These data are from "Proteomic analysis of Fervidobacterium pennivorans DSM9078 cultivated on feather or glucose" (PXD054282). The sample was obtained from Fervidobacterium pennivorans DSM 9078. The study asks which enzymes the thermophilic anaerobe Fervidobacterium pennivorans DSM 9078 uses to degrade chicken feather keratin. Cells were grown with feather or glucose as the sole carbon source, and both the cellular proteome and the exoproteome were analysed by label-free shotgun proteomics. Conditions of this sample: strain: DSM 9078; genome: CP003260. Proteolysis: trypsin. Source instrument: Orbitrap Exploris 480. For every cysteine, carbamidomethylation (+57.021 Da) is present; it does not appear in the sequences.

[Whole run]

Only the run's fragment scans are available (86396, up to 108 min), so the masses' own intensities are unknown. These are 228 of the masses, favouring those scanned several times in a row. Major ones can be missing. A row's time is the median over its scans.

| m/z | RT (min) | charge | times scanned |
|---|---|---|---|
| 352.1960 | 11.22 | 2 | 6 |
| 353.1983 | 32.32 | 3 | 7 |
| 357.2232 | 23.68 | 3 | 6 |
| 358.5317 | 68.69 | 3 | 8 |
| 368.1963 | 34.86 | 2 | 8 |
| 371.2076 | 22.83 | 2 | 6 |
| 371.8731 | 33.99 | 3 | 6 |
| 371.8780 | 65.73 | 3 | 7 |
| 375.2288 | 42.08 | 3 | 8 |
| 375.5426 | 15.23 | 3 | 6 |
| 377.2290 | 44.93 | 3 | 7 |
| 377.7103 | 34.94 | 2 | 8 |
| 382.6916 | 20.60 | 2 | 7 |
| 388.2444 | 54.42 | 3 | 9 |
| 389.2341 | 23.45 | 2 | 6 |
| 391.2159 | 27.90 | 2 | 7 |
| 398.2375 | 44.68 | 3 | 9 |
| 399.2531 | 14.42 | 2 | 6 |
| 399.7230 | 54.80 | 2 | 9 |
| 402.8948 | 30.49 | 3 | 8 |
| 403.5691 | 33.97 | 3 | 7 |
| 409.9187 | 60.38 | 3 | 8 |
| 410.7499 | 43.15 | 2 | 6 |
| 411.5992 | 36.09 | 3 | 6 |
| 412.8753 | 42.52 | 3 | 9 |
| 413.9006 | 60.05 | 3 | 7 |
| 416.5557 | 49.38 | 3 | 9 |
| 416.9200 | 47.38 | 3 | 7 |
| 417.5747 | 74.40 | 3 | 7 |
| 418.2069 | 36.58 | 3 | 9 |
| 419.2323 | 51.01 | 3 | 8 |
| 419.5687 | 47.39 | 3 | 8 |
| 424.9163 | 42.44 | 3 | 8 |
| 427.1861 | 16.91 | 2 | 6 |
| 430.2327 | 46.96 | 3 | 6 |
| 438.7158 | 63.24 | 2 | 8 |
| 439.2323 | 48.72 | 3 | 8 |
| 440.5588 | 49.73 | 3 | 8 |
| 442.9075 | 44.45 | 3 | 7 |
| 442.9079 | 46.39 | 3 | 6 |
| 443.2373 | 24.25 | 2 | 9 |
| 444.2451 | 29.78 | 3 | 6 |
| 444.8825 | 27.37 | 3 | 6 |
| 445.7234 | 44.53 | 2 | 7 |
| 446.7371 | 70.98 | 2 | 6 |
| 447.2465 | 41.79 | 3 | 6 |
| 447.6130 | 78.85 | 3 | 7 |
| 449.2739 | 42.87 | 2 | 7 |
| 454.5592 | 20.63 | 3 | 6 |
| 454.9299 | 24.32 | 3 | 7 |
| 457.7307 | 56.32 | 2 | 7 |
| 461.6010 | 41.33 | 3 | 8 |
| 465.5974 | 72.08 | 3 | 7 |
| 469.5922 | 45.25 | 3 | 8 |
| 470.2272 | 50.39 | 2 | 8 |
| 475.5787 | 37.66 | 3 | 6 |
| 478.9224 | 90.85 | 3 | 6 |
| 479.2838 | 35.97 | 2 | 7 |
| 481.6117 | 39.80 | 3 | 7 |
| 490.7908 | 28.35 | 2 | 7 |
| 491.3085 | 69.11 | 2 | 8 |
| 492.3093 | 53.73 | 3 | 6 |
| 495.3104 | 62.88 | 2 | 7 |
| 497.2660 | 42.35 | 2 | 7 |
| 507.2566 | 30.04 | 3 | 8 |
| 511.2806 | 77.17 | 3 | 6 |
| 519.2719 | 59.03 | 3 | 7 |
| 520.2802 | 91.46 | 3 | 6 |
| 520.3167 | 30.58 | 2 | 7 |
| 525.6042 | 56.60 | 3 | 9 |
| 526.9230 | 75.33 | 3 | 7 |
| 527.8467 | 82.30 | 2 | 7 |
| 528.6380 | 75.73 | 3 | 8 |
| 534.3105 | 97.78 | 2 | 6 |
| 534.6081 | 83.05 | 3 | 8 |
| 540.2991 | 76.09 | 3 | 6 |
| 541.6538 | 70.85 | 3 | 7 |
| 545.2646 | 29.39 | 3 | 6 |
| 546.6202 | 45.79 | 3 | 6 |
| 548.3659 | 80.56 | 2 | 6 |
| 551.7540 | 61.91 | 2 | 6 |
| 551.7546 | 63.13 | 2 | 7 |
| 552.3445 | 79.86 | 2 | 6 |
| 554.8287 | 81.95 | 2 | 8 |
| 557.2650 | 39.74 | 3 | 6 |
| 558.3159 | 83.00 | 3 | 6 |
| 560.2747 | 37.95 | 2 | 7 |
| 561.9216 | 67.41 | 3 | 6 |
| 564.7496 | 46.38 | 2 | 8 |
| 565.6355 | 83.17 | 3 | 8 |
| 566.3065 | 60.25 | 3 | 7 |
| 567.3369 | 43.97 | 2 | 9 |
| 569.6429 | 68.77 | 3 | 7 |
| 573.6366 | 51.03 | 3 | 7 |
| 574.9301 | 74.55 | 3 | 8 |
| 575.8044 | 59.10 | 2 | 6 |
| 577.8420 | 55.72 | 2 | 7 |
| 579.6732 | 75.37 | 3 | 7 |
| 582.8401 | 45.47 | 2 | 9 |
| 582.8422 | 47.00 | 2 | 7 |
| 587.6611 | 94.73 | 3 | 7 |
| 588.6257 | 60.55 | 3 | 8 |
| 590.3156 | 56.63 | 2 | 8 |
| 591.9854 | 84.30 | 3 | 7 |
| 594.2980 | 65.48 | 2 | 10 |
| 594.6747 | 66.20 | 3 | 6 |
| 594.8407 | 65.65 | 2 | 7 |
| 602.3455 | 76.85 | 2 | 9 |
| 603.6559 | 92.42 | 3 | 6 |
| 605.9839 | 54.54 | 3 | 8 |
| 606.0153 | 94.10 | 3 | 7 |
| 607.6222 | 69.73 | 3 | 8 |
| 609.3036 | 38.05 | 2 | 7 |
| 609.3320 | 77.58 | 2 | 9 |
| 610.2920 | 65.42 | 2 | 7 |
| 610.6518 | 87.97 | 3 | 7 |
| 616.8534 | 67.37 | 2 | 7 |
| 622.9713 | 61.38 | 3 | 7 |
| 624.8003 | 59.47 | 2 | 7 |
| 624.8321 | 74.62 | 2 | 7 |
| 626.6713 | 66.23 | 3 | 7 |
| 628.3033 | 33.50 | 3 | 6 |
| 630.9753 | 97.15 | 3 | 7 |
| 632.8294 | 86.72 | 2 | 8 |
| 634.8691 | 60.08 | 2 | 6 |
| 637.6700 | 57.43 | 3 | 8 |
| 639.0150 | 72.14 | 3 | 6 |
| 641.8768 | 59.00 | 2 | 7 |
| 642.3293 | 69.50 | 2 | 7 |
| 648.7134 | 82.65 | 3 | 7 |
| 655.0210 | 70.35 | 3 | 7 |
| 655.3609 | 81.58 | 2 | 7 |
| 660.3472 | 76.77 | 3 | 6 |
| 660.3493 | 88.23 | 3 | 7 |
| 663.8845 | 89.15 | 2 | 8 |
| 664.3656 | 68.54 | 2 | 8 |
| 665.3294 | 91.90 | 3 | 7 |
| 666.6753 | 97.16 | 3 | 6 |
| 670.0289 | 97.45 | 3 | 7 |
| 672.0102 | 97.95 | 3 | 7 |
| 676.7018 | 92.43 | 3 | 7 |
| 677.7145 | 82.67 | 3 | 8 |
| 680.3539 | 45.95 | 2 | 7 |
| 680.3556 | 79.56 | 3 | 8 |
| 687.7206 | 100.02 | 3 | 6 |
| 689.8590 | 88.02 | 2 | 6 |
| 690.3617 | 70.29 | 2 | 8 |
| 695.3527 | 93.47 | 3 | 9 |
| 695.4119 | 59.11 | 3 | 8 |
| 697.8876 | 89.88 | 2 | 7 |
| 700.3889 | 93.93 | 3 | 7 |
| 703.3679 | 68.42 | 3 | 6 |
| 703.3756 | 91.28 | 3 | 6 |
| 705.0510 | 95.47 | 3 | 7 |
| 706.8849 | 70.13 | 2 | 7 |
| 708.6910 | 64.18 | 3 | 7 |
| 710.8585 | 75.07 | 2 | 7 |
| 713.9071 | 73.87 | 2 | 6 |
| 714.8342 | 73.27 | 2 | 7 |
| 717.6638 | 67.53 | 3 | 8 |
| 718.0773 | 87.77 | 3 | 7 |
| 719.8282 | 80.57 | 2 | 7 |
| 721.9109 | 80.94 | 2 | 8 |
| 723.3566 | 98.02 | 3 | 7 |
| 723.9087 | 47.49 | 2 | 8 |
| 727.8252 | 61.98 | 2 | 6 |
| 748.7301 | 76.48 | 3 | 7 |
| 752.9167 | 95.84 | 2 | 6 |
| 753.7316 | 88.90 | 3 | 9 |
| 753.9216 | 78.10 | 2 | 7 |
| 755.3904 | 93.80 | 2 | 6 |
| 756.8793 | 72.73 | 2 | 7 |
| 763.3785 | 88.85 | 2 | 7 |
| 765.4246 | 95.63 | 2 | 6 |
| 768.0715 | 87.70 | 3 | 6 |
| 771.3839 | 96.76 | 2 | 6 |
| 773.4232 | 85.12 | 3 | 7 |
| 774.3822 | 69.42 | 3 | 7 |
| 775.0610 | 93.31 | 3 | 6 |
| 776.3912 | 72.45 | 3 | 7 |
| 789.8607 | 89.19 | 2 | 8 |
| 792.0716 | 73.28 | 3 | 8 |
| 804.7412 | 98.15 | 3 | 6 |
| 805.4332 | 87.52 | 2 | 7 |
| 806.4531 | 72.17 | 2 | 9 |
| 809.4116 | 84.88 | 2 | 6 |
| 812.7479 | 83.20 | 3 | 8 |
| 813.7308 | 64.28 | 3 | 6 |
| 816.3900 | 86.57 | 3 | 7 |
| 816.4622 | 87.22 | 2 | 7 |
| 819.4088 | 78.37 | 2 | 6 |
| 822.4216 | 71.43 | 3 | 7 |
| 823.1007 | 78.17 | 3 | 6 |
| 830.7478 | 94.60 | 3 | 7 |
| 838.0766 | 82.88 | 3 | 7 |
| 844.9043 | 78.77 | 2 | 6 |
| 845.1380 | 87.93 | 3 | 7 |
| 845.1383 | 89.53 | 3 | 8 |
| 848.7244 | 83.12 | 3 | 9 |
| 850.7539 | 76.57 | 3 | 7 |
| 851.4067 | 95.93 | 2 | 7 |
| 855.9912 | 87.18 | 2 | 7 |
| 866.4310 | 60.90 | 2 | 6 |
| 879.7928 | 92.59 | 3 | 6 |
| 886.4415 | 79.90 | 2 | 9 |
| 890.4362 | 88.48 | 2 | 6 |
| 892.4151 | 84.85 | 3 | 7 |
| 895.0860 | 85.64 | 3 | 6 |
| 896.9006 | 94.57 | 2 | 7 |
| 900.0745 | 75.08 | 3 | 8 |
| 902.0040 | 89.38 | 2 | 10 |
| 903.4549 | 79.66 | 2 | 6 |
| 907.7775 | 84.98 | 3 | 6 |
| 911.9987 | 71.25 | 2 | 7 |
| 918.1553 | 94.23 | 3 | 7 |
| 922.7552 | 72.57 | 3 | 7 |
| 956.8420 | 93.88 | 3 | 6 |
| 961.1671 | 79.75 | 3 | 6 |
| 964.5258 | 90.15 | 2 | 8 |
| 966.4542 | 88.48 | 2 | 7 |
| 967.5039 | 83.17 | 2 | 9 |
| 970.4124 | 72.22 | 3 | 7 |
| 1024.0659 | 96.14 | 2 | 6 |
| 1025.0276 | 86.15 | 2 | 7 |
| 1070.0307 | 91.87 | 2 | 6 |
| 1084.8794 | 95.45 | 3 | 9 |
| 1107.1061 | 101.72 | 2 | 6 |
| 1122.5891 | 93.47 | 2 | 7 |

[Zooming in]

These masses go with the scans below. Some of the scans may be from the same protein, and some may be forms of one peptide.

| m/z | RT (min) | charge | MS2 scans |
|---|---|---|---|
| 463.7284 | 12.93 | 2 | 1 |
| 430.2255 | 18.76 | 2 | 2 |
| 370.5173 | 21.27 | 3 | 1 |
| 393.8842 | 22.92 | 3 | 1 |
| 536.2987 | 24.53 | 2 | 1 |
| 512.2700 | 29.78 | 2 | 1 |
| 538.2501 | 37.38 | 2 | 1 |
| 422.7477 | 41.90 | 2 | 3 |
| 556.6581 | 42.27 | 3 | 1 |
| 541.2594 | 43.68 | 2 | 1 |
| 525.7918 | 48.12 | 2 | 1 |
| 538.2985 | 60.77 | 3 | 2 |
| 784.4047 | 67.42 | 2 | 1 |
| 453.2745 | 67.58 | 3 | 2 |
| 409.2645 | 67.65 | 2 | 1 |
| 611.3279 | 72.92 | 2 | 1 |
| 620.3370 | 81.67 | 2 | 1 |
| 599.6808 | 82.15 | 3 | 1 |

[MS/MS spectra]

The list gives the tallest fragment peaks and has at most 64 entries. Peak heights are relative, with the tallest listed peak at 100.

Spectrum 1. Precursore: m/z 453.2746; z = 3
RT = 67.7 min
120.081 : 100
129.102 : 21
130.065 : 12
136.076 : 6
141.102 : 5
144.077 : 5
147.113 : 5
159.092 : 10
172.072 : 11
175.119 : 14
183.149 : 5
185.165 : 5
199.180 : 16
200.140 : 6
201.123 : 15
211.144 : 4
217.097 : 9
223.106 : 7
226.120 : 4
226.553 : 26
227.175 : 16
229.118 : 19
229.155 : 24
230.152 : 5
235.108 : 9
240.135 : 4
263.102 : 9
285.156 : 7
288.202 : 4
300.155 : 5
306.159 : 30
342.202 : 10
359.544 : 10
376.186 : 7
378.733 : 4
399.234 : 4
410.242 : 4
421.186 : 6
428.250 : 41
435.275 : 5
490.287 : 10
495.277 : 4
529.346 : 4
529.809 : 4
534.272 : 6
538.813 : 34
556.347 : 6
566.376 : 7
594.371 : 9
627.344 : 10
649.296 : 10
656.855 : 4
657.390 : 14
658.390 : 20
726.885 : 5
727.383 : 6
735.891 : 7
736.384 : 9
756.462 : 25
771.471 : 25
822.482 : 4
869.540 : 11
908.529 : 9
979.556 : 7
Candidates, best first: {"FDLLIVTKPPSK": "possible", "FDLIIVTKPPSK": "possible"}
Identified fragments under the best match:
147.113,y1
428.250,y4
556.347,y5
657.390,y6
756.462,y7
378.733,y7 2+
869.540,y8
435.275,y8 2+
263.102,b2
376.186,b3
129.102,y1-H2O
410.242,y4-H2O
235.108,a2
342.202,int(DLL)
120.081,F immonium
Likely also present: NGLPAHLEQLLR, charge 3, m/z 454.26; its peaks: b2 172.072, y1 175.119, b3 285.156, y2 288.202, y4 529.346, y5 658.390, y6 771.471, y7 908.529

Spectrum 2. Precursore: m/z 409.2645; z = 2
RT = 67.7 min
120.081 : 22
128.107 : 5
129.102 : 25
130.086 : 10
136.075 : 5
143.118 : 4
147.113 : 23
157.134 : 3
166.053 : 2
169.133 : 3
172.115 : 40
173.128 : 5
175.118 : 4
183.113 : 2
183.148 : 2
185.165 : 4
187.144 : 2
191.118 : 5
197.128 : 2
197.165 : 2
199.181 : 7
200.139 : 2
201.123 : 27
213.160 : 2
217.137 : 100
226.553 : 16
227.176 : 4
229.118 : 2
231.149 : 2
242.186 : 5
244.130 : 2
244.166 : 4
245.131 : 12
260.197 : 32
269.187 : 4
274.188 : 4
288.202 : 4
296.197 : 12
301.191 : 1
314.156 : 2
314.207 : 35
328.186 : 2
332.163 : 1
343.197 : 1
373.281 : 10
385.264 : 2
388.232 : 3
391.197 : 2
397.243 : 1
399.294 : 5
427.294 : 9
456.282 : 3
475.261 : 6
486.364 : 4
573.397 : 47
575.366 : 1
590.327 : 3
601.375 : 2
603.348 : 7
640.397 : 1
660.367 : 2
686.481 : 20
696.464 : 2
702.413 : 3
Candidates, best first: {"MISLILK": "confident"}
Identified fragments:
147.113,y1
260.197,y2
373.281,y3
486.364,y4
573.397,y5
686.481,y6
245.131,b2
332.163,b3
129.102,y1-H2O
130.086,y1-NH3
242.186,y2-H2O
314.156,b3-H2O
217.137,a2
173.128,int(IS-CO)
183.113,int(IS-H2O)
199.181,int(LI-CO)
201.123,int(IS)
227.176,int(LI)
296.197,int(ISL-H2O)
314.207,int(ISL)
427.294,int(ISLI)

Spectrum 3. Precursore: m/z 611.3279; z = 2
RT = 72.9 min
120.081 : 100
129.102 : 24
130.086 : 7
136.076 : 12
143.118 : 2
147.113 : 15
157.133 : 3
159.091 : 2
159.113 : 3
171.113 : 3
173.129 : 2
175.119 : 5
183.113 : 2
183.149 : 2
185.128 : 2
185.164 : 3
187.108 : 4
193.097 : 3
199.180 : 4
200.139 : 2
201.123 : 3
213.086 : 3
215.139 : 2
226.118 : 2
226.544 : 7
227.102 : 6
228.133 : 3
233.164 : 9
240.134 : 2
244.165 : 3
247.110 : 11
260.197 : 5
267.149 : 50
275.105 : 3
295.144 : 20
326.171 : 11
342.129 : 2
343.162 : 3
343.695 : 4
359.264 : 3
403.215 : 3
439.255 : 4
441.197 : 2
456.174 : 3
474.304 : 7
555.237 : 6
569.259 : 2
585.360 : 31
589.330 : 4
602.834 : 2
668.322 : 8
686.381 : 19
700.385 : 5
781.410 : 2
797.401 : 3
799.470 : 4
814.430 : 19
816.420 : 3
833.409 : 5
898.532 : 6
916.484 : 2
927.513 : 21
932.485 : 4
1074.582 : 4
Candidates, best first: {"FFINDPEVIK": "confident"}
Identified fragments:
147.113,y1
260.197,y2
359.264,y3
585.360,y5
700.385,y6
814.430,y7
927.513,y8
1074.582,y9
295.144,b2
129.102,y1-H2O
130.086,y1-NH3
797.401,y7-NH3
267.149,a2
200.139,int(IN-CO)
213.086,int(DP)
227.102,int(PE)
228.133,int(IN)
326.171,int(PEV)
342.129,int(DPE)
343.162,int(IND)
439.255,int(PEVI)
441.197,int(DPEV)
456.174,int(NDPE)
120.081,F immonium

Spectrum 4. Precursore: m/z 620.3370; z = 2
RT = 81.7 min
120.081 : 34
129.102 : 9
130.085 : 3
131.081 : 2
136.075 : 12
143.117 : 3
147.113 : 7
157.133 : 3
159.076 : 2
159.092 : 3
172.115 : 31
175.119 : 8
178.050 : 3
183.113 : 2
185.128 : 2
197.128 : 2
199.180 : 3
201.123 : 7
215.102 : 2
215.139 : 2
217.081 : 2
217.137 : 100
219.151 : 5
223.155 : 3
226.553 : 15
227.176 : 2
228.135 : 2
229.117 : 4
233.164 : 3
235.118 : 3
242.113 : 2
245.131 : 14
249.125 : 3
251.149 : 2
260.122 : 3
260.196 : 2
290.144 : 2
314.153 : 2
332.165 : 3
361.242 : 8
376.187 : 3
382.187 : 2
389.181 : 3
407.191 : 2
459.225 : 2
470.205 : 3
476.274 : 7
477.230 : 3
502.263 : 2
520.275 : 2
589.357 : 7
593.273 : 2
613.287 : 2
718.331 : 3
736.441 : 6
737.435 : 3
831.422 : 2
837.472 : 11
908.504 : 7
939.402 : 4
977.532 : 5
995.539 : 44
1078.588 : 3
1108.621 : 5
Candidates, best first: {"MISATFLDTLK": "confident"}
Identified fragments:
147.113,y1
260.196,y2
361.242,y3
476.274,y4
589.357,y5
837.472,y7
908.504,y8
995.539,y9
1108.621,y10
245.131,b2
332.165,b3
129.102,y1-H2O
130.085,y1-NH3
977.532,y9-H2O
314.153,b3-H2O
217.137,a2
131.081,int(SA-CO)
159.076,int(SA)
183.113,int(IS-H2O)
197.128,int(TL-H2O)
201.123,int(IS)
215.139,int(TL)
217.081,int(DT)
229.117,int(LD)
242.113,int(SAT-H2O)
249.125,int(TF)
260.122,int(SAT)
376.187,int(FLD)
407.191,int(SATF)
477.230,int(TFLD)
120.081,F immonium

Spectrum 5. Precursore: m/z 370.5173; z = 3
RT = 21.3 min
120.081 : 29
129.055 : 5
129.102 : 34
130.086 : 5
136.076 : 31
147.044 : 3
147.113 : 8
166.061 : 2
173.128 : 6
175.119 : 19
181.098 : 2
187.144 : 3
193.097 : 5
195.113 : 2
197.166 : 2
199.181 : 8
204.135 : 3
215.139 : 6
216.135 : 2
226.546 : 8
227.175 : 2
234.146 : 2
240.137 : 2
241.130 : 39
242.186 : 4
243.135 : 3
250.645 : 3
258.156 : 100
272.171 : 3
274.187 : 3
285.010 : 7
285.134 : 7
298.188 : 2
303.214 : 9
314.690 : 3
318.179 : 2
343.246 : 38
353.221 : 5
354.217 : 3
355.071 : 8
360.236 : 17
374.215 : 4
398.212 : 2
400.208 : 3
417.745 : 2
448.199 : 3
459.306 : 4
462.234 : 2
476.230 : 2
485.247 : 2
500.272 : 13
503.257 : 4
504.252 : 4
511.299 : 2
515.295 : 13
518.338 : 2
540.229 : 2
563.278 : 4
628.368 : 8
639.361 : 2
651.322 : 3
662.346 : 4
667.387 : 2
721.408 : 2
Candidates, best first: {"YFHVTGSNGK": "confident"}
Identified fragments:
147.113,y1
204.135,y2
318.179,y3
462.234,y5
563.278,y6
662.346,y7
400.208,y8 2+
448.199,b3
129.102,y1-H2O
130.086,y1-NH3
120.081,F immonium
136.076,Y immonium

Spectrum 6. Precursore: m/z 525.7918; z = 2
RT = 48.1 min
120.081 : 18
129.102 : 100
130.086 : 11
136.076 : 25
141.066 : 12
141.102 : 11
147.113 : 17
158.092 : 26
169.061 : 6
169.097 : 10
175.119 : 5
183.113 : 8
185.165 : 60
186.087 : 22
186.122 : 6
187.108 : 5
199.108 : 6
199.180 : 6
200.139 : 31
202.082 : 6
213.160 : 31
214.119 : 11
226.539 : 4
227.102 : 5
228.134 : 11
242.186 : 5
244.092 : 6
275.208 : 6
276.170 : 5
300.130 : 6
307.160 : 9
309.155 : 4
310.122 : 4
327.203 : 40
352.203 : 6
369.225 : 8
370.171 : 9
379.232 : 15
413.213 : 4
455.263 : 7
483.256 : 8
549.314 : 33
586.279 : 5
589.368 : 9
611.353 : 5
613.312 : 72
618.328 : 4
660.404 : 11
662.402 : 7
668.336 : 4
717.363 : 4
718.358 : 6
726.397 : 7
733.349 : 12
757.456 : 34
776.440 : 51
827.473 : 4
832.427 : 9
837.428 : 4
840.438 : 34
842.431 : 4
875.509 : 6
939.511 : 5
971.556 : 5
Candidates, best first: none found

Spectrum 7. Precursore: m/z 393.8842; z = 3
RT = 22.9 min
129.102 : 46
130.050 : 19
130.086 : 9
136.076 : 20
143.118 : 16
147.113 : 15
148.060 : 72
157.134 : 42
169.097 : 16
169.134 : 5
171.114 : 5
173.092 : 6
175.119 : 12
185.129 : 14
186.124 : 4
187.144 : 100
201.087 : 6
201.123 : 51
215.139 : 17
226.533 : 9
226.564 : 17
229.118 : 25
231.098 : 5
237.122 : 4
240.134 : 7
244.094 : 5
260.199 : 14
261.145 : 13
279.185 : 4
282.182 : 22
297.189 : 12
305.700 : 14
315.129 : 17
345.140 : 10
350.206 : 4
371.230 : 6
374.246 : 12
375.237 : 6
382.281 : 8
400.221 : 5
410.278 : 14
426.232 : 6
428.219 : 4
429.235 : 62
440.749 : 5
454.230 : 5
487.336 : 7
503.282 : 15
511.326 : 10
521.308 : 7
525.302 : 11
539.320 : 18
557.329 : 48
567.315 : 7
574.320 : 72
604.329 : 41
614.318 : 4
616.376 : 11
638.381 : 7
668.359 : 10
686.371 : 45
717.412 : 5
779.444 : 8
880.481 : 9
Candidates, best first: {"VAETYEIAKR": "probable"}
Identified fragments:
175.119,y1
374.246,y3
487.336,y4
616.376,y5
779.444,y6
880.481,y7
440.749,y7 2+
171.114,b2
143.118,a2
136.076,Y immonium

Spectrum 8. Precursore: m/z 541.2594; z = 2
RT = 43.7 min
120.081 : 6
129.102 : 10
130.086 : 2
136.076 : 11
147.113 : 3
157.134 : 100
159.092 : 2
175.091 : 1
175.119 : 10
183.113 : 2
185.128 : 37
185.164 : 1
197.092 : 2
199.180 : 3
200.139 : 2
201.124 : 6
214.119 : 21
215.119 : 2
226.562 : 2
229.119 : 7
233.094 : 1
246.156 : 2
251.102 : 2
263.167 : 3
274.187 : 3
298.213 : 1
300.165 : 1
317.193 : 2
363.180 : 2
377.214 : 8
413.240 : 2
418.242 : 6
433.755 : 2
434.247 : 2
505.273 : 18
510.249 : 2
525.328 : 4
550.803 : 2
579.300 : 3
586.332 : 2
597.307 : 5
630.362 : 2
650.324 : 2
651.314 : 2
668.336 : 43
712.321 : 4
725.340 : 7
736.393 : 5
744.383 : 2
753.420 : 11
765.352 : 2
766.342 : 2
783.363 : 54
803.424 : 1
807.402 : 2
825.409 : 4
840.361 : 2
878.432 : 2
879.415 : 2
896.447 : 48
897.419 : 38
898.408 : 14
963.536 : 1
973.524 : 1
Candidates, best first: {"AIGDSQFGMR": "probable"}
Identified fragments:
175.119,y1
363.180,y3
510.249,y4
725.340,y6
840.361,y7
185.128,b2
157.134,a2
120.081,F immonium

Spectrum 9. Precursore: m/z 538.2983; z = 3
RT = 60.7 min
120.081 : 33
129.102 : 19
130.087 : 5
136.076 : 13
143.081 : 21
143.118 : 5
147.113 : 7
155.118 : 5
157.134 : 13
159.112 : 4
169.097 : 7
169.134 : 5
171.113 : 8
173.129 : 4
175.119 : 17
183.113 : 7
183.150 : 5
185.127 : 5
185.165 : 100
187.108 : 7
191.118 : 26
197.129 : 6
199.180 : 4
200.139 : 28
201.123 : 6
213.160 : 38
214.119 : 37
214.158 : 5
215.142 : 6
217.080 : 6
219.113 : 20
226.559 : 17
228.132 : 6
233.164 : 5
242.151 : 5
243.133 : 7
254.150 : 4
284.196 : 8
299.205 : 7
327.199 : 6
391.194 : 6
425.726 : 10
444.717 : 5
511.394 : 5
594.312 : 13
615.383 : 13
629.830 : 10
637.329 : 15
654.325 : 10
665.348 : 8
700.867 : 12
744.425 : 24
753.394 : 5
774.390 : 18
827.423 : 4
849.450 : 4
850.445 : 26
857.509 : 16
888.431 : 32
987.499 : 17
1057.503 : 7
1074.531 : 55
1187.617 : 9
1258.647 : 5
Candidates, best first: {"LVAAAISVNHVFSER": "confident"}
Identified fragments:
175.119,y1
391.194,y3
637.329,y5
774.390,y6
888.431,y7
444.717,y7 2+
987.499,y8
1074.531,y9
1187.617,y10
594.312,y10 2+
1258.647,y11
629.830,y11 2+
665.348,y12 2+
700.867,y13 2+
213.160,b2
284.196,b3
1057.503,y9-NH3
185.165,a2
143.081,int(AA)
143.118,int(VA-CO)
157.134,int(AI-CO)
159.112,int(SV-CO)
169.097,int(SV-H2O)
171.113,int(VA)
173.129,int(IS-CO)
183.113,int(IS-H2O)
185.127,int(AI)
187.108,int(SV)
201.123,int(IS)
214.119,int(VN)
217.080,int(SE)
242.151,int(VAA)
120.081,F immonium

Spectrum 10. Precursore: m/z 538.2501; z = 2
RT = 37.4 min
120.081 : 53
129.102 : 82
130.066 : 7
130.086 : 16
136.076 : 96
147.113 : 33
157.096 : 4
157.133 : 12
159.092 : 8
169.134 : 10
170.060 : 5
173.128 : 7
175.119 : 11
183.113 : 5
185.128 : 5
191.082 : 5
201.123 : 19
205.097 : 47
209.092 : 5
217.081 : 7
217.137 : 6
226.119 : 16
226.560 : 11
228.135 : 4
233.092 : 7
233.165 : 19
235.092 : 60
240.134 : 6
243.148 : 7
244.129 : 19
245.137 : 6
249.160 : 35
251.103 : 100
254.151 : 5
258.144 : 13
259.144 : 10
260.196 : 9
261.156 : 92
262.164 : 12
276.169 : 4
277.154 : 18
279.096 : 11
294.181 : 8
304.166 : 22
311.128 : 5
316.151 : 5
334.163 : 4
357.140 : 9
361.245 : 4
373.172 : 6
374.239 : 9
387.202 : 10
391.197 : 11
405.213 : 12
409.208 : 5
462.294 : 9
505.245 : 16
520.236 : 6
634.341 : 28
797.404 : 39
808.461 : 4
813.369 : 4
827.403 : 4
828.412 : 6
Candidates, best first: {"DYYGDTTIK": "confident"}
Identified fragments:
147.113,y1
260.196,y2
361.245,y3
462.294,y4
634.341,y6
797.404,y7
279.096,b2
129.102,y1-H2O
130.086,y1-NH3
251.103,a2
136.076,Y immonium

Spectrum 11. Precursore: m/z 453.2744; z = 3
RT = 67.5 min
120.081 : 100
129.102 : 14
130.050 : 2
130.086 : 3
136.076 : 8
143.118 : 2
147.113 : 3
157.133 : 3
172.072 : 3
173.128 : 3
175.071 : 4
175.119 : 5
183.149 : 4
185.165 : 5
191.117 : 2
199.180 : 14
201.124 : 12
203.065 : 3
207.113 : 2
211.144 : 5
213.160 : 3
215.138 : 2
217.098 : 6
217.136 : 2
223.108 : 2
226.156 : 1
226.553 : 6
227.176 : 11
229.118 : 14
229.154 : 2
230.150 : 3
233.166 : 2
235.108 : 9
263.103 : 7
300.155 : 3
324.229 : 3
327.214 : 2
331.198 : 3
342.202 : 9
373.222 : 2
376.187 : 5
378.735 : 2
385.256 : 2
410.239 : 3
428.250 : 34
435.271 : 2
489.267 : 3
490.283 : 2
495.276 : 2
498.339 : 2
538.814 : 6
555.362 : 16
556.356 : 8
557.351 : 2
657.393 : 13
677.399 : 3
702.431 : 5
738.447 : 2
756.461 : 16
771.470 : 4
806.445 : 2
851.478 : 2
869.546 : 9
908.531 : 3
Candidates, best first: {"FDLLIVTKPPSK": "possible", "FDLIIVTKPPSK": "possible"}
Identified fragments under the best match:
147.113,y1
331.198,y3
428.250,y4
657.393,y6
756.461,y7
378.735,y7 2+
869.546,y8
263.103,b2
376.187,b3
489.267,b4
129.102,y1-H2O
130.086,y1-NH3
410.239,y4-H2O
738.447,y7-H2O
235.108,a2
173.128,int(VT-CO)
185.165,int(IV-CO)
199.180,int(LL-CO)
201.124,int(VT)
213.160,int(IV)
226.156,int(KP)
227.176,int(LL)
229.118,int(DL)
230.150,int(TK)
342.202,int(DLL)
120.081,F immonium

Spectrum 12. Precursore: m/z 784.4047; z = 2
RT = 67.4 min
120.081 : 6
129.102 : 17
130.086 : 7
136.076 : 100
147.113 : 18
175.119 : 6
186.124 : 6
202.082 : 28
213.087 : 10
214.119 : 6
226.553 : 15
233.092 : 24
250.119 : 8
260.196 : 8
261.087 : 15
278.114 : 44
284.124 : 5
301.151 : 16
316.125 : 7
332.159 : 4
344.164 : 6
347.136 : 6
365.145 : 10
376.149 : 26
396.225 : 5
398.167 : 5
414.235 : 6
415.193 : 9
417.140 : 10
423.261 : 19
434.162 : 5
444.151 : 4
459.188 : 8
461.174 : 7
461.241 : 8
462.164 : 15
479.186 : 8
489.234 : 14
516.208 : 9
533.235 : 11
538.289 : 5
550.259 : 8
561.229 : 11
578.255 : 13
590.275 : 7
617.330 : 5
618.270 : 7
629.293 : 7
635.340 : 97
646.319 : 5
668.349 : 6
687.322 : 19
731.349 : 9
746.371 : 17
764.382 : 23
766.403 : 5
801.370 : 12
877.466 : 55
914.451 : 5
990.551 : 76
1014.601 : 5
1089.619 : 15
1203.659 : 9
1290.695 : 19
Candidates, best first: {"YNSNVILEPDYIK": "confident"}
Identified fragments:
147.113,y1
260.196,y2
423.261,y3
538.289,y4
635.340,y5
764.382,y6
877.466,y7
990.551,y8
1089.619,y9
1203.659,y10
1290.695,y11
278.114,b2
365.145,b3
479.186,b4
578.255,b5
129.102,y1-H2O
130.086,y1-NH3
617.330,y5-H2O
746.371,y6-H2O
261.087,b2-NH3
347.136,b3-H2O
461.174,b4-H2O
462.164,b4-NH3
561.229,b5-NH3
250.119,a2
550.259,a5
186.124,int(NV-CO)
202.082,int(NS)
213.087,int(PD)
214.119,int(NV)
301.151,int(SNV)
316.125,int(NSN)
376.149,int(PDY)
414.235,int(SNVI)
415.193,int(NSNV)
489.234,int(PDYI)
136.076,Y immonium
Likely also present: KKLFTIPGEPPNLLNPPTGCR, charge 3, m/z 783.76; its peaks: y1 175.119, y5 590.275, y6 687.322, y7 801.370, y8 914.451, b9 1014.601

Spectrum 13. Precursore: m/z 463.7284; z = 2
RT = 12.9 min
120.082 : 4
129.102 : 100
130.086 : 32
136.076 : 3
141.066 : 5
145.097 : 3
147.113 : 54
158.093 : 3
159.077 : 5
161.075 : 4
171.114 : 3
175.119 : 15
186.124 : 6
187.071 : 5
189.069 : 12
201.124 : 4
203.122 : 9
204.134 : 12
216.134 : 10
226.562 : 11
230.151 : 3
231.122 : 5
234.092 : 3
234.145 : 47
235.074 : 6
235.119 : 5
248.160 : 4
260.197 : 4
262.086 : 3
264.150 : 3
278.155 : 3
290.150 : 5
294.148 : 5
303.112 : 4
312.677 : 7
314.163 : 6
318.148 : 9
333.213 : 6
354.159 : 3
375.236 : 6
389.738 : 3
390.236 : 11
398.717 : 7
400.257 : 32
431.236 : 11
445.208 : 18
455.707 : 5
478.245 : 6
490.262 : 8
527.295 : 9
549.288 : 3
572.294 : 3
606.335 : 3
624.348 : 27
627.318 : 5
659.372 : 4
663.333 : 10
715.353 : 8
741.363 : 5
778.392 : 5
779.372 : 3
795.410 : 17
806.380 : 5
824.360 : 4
Candidates, best first: {"MGNPHSGVK": "confident"}
Identified fragments:
147.113,y1
390.236,y4
527.295,y5
264.150,y5 2+
624.348,y6
312.677,y6 2+
795.410,y8
189.069,b2
303.112,b3
129.102,y1-H2O
130.086,y1-NH3
606.335,y6-H2O
778.392,y8-NH3
161.075,a2
Likely also present: GENHDLSR, charge 2, m/z 464.22; its peaks: y1 175.119, b2 187.071, y3 375.236, y4 490.262, y5 627.318, y6 741.363

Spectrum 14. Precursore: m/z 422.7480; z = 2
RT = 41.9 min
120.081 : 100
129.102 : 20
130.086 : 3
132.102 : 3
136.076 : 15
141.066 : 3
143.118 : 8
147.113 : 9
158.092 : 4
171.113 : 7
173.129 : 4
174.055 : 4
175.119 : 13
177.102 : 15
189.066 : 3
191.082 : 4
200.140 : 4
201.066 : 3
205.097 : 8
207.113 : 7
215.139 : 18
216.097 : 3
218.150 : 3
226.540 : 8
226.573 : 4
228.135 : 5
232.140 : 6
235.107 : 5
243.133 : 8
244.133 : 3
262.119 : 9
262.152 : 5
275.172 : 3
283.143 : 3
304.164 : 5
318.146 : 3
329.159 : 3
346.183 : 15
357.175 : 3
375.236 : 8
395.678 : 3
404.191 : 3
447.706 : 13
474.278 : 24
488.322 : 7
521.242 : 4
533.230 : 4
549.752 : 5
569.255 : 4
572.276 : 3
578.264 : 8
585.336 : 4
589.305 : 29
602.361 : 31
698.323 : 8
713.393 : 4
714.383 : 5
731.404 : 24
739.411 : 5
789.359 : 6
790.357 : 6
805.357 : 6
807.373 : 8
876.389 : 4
Candidates, best first: {"IENLLSR": "probable", "LENITVR": "unlikely"}
Identified fragments under the best match:
175.119,y1
262.152,y2
375.236,y3
488.322,y4
602.361,y5
731.404,y6
243.133,b2
357.175,b3
158.092,y1-NH3
585.336,y5-NH3
713.393,y6-H2O
714.383,y6-NH3
215.139,a2

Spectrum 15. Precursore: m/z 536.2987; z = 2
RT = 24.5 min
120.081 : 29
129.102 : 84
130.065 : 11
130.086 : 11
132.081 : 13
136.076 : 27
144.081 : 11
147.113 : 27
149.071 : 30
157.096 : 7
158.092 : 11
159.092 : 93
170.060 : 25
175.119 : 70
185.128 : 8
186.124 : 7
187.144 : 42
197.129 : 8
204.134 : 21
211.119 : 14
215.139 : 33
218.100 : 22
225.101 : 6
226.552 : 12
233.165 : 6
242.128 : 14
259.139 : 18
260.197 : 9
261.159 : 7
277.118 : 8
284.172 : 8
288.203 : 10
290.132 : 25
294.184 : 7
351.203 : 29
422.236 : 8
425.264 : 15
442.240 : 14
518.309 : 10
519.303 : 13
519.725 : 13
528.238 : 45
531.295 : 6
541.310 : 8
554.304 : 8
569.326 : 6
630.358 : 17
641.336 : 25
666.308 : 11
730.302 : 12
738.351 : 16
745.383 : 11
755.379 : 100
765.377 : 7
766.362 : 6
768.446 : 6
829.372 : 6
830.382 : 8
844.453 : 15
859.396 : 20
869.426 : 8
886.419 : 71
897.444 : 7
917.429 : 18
Candidates, best first: {"ARVDVLNER": "probable"}
Identified fragments:
175.119,y1
531.295,y4
630.358,y5
745.383,y6
844.453,y7
442.240,b4
541.310,b5
768.446,b7
158.092,y1-NH3
211.119,b2-NH3

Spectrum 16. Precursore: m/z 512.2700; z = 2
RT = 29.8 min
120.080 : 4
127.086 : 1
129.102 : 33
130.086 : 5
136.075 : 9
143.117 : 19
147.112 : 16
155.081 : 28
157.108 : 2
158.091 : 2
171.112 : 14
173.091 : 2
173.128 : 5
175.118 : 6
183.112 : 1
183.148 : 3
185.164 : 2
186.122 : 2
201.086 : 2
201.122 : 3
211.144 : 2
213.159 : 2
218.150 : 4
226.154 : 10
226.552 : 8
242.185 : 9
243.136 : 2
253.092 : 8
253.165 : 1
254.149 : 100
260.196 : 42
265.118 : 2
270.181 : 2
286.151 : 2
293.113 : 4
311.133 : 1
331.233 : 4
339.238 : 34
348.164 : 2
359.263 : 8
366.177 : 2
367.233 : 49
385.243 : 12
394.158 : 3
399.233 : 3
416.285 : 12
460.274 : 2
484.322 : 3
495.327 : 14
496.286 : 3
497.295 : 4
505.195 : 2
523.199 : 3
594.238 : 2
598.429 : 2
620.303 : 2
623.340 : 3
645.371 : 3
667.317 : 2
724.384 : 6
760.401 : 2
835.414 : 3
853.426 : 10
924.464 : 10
Against scan 7, this peptide measures about 156.11 Da lighter. The peaks in common include that scan's b2. Shifted by that mass: that scan's y4 to 331.233 (y3 here), y5 to 460.274 (y4 here), y6 to 623.340 (y5 here), y7 to 724.384 (y6 here).
Candidates, best first: {"VAETYEIAK": "confident"}
Identified fragments:
147.112,y1
218.150,y2
331.233,y3
460.274,y4
623.340,y5
724.384,y6
853.426,y7
924.464,y8
171.112,b2
129.102,y1-H2O
130.086,y1-NH3
201.122,y2-NH3
835.414,y7-H2O
143.117,a2
136.075,Y immonium

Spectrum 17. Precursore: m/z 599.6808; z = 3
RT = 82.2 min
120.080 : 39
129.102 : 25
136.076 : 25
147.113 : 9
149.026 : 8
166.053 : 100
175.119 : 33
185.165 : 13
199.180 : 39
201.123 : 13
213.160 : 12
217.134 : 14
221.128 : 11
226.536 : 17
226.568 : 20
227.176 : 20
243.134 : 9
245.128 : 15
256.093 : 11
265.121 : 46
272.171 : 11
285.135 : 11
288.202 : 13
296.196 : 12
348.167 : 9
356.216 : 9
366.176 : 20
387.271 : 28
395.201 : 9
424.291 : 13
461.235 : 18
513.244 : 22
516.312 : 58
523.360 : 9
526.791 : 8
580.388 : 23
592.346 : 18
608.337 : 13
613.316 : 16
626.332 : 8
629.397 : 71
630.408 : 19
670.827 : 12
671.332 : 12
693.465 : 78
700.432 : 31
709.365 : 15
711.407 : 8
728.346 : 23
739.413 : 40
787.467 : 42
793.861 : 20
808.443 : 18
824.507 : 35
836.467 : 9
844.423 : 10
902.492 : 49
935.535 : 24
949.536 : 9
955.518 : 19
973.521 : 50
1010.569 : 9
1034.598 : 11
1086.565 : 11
Candidates, best first: {"KPVVVGLMADSALEVIR": "confident"}
Identified fragments:
175.119,y1
288.202,y2
387.271,y3
516.312,y4
629.397,y5
700.432,y6
787.467,y7
902.492,y8
973.521,y9
424.291,b4
523.360,b5
693.465,b7
824.507,b8
1010.569,b10
955.518,y9-H2O
1086.565,y10-H2O
296.196,int(PVV)

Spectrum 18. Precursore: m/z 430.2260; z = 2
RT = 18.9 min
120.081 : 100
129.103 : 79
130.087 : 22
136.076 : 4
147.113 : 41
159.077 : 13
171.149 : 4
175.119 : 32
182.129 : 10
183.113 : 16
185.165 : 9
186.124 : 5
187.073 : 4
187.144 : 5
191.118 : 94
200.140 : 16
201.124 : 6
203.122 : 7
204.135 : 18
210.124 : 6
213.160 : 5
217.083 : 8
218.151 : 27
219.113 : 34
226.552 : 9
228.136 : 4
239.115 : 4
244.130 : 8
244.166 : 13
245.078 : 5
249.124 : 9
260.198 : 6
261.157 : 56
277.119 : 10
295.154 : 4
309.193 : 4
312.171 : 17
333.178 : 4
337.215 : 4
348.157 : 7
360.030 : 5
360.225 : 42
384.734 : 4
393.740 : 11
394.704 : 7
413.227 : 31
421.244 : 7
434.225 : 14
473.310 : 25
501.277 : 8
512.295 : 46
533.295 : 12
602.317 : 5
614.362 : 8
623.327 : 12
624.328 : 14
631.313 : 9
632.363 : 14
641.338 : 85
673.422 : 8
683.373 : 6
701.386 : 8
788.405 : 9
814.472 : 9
Candidates, best first: {"AFEVTHR": "likely"}
Identified fragments:
175.119,y1
413.227,y3
512.295,y4
641.338,y5
788.405,y6
394.704,y6 2+
219.113,b2
348.157,b3
295.154,y2-NH3
623.327,y5-H2O
312.171,y5-H2O 2+
191.118,a2
183.113,int(VT-H2O)
201.124,int(VT)
239.115,int(TH)
249.124,int(FE-CO)
277.119,int(FE)
120.081,F immonium
Likely also present: VKKDETIIVGGK, charge 3, m/z 429.60; its peaks: y1 147.113, y2 204.135, y3 261.157, y4 360.225, y5 473.310, b6 701.386, b7 814.472

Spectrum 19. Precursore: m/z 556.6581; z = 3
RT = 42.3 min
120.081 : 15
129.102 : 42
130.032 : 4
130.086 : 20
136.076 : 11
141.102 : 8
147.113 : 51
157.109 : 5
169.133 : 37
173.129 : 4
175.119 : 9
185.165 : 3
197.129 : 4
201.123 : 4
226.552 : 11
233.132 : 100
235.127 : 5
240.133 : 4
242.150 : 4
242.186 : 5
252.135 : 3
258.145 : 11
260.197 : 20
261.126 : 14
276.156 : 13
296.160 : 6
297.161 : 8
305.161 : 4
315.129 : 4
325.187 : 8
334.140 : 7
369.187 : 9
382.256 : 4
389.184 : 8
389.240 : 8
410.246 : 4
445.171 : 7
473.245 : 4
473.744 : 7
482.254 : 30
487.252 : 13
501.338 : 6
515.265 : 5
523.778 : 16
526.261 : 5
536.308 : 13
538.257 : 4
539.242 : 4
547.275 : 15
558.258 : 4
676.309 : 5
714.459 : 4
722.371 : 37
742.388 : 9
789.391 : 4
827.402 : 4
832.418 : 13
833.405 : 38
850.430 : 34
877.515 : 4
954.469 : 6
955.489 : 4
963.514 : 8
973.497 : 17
Candidates, best first: {"LNGKHQLYNVGLALK": "probable"}
Identified fragments:
147.113,y1
260.197,y2
501.338,y5
877.515,y8
129.102,y1-H2O
130.086,y1-NH3
242.186,y2-H2O
136.076,Y immonium
Likely also present: M[Oxidation]IQGEFLEK, charge 2, m/z 555.78; its peaks: b2 261.126, y2 276.156, b3 389.184, y3 389.240, y4 536.308, y6 722.371, y7 850.430, y8 963.514

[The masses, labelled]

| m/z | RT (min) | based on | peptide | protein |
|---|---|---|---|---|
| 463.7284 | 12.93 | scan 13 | MGNPHSGVK | tetrahydrofolate synthase (H9UBI2) |
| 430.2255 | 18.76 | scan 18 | AFEVTHR (uncertain) | tetrahydrofolate synthase (H9UBI2), if the peptide is right |
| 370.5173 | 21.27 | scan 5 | YFHVTGSNGK | tetrahydrofolate synthase (H9UBI2) |
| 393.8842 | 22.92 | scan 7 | VAETYEIAKR | tetrahydrofolate synthase (H9UBI2) |
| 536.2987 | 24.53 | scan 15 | ARVDVLNER | Multidrug-efflux transporter (H9UDC2) |
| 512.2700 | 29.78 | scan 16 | VAETYEIAK | tetrahydrofolate synthase (H9UBI2) |
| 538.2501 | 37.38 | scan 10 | DYYGDTTIK | tetrahydrofolate synthase (H9UBI2) |
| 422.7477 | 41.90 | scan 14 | IENLLSR | tetrahydrofolate synthase (H9UBI2) |
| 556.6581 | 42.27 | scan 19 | LNGKHQLYNVGLALK | tetrahydrofolate synthase (H9UBI2) |
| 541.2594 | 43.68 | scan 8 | AIGDSQFGMR | Multidrug-efflux transporter (H9UDC2) |
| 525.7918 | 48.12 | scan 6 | unknown | - |
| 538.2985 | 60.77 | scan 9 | LVAAAISVNHVFSER | Multidrug-efflux transporter (H9UDC2) |
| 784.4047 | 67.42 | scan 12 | YNSNVILEPDYIK | tetrahydrofolate synthase (H9UBI2) |
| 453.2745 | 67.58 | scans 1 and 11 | FDLLIVTKPPSK (I or L uncertain) | tetrahydrofolate synthase (H9UBI2) |
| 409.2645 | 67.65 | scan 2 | MISLILK | Multidrug-efflux transporter (H9UDC2) |
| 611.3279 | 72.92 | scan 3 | FFINDPEVIK | Multidrug-efflux transporter (H9UDC2) |
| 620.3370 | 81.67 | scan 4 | MISATFLDTLK | tetrahydrofolate synthase (H9UBI2) |
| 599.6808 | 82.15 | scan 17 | KPVVVGLMADSALEVIR | tetrahydrofolate synthase (H9UBI2) |

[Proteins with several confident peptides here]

- Scans 1, 4, 5, 7, 10, 11, 12, 13, 14, 16, 17 and 19: 11 peptides of tetrahydrofolate synthase (Ferpe_0757, H9UBI2). These scans cover residues 1-11, 29-54, 197-213, 245-253, 259-273, 355-366 and 371-393 of its 436 residues. Scan 18 may belong here too.
- Scans 2, 3, 8, 9 and 15: 5 peptides of Multidrug-efflux transporter (Ferpe_1446, H9UDC2). These scans cover residues 2-10, 159-168, 208-222, 238-244 and 347-356 of its 448 residues.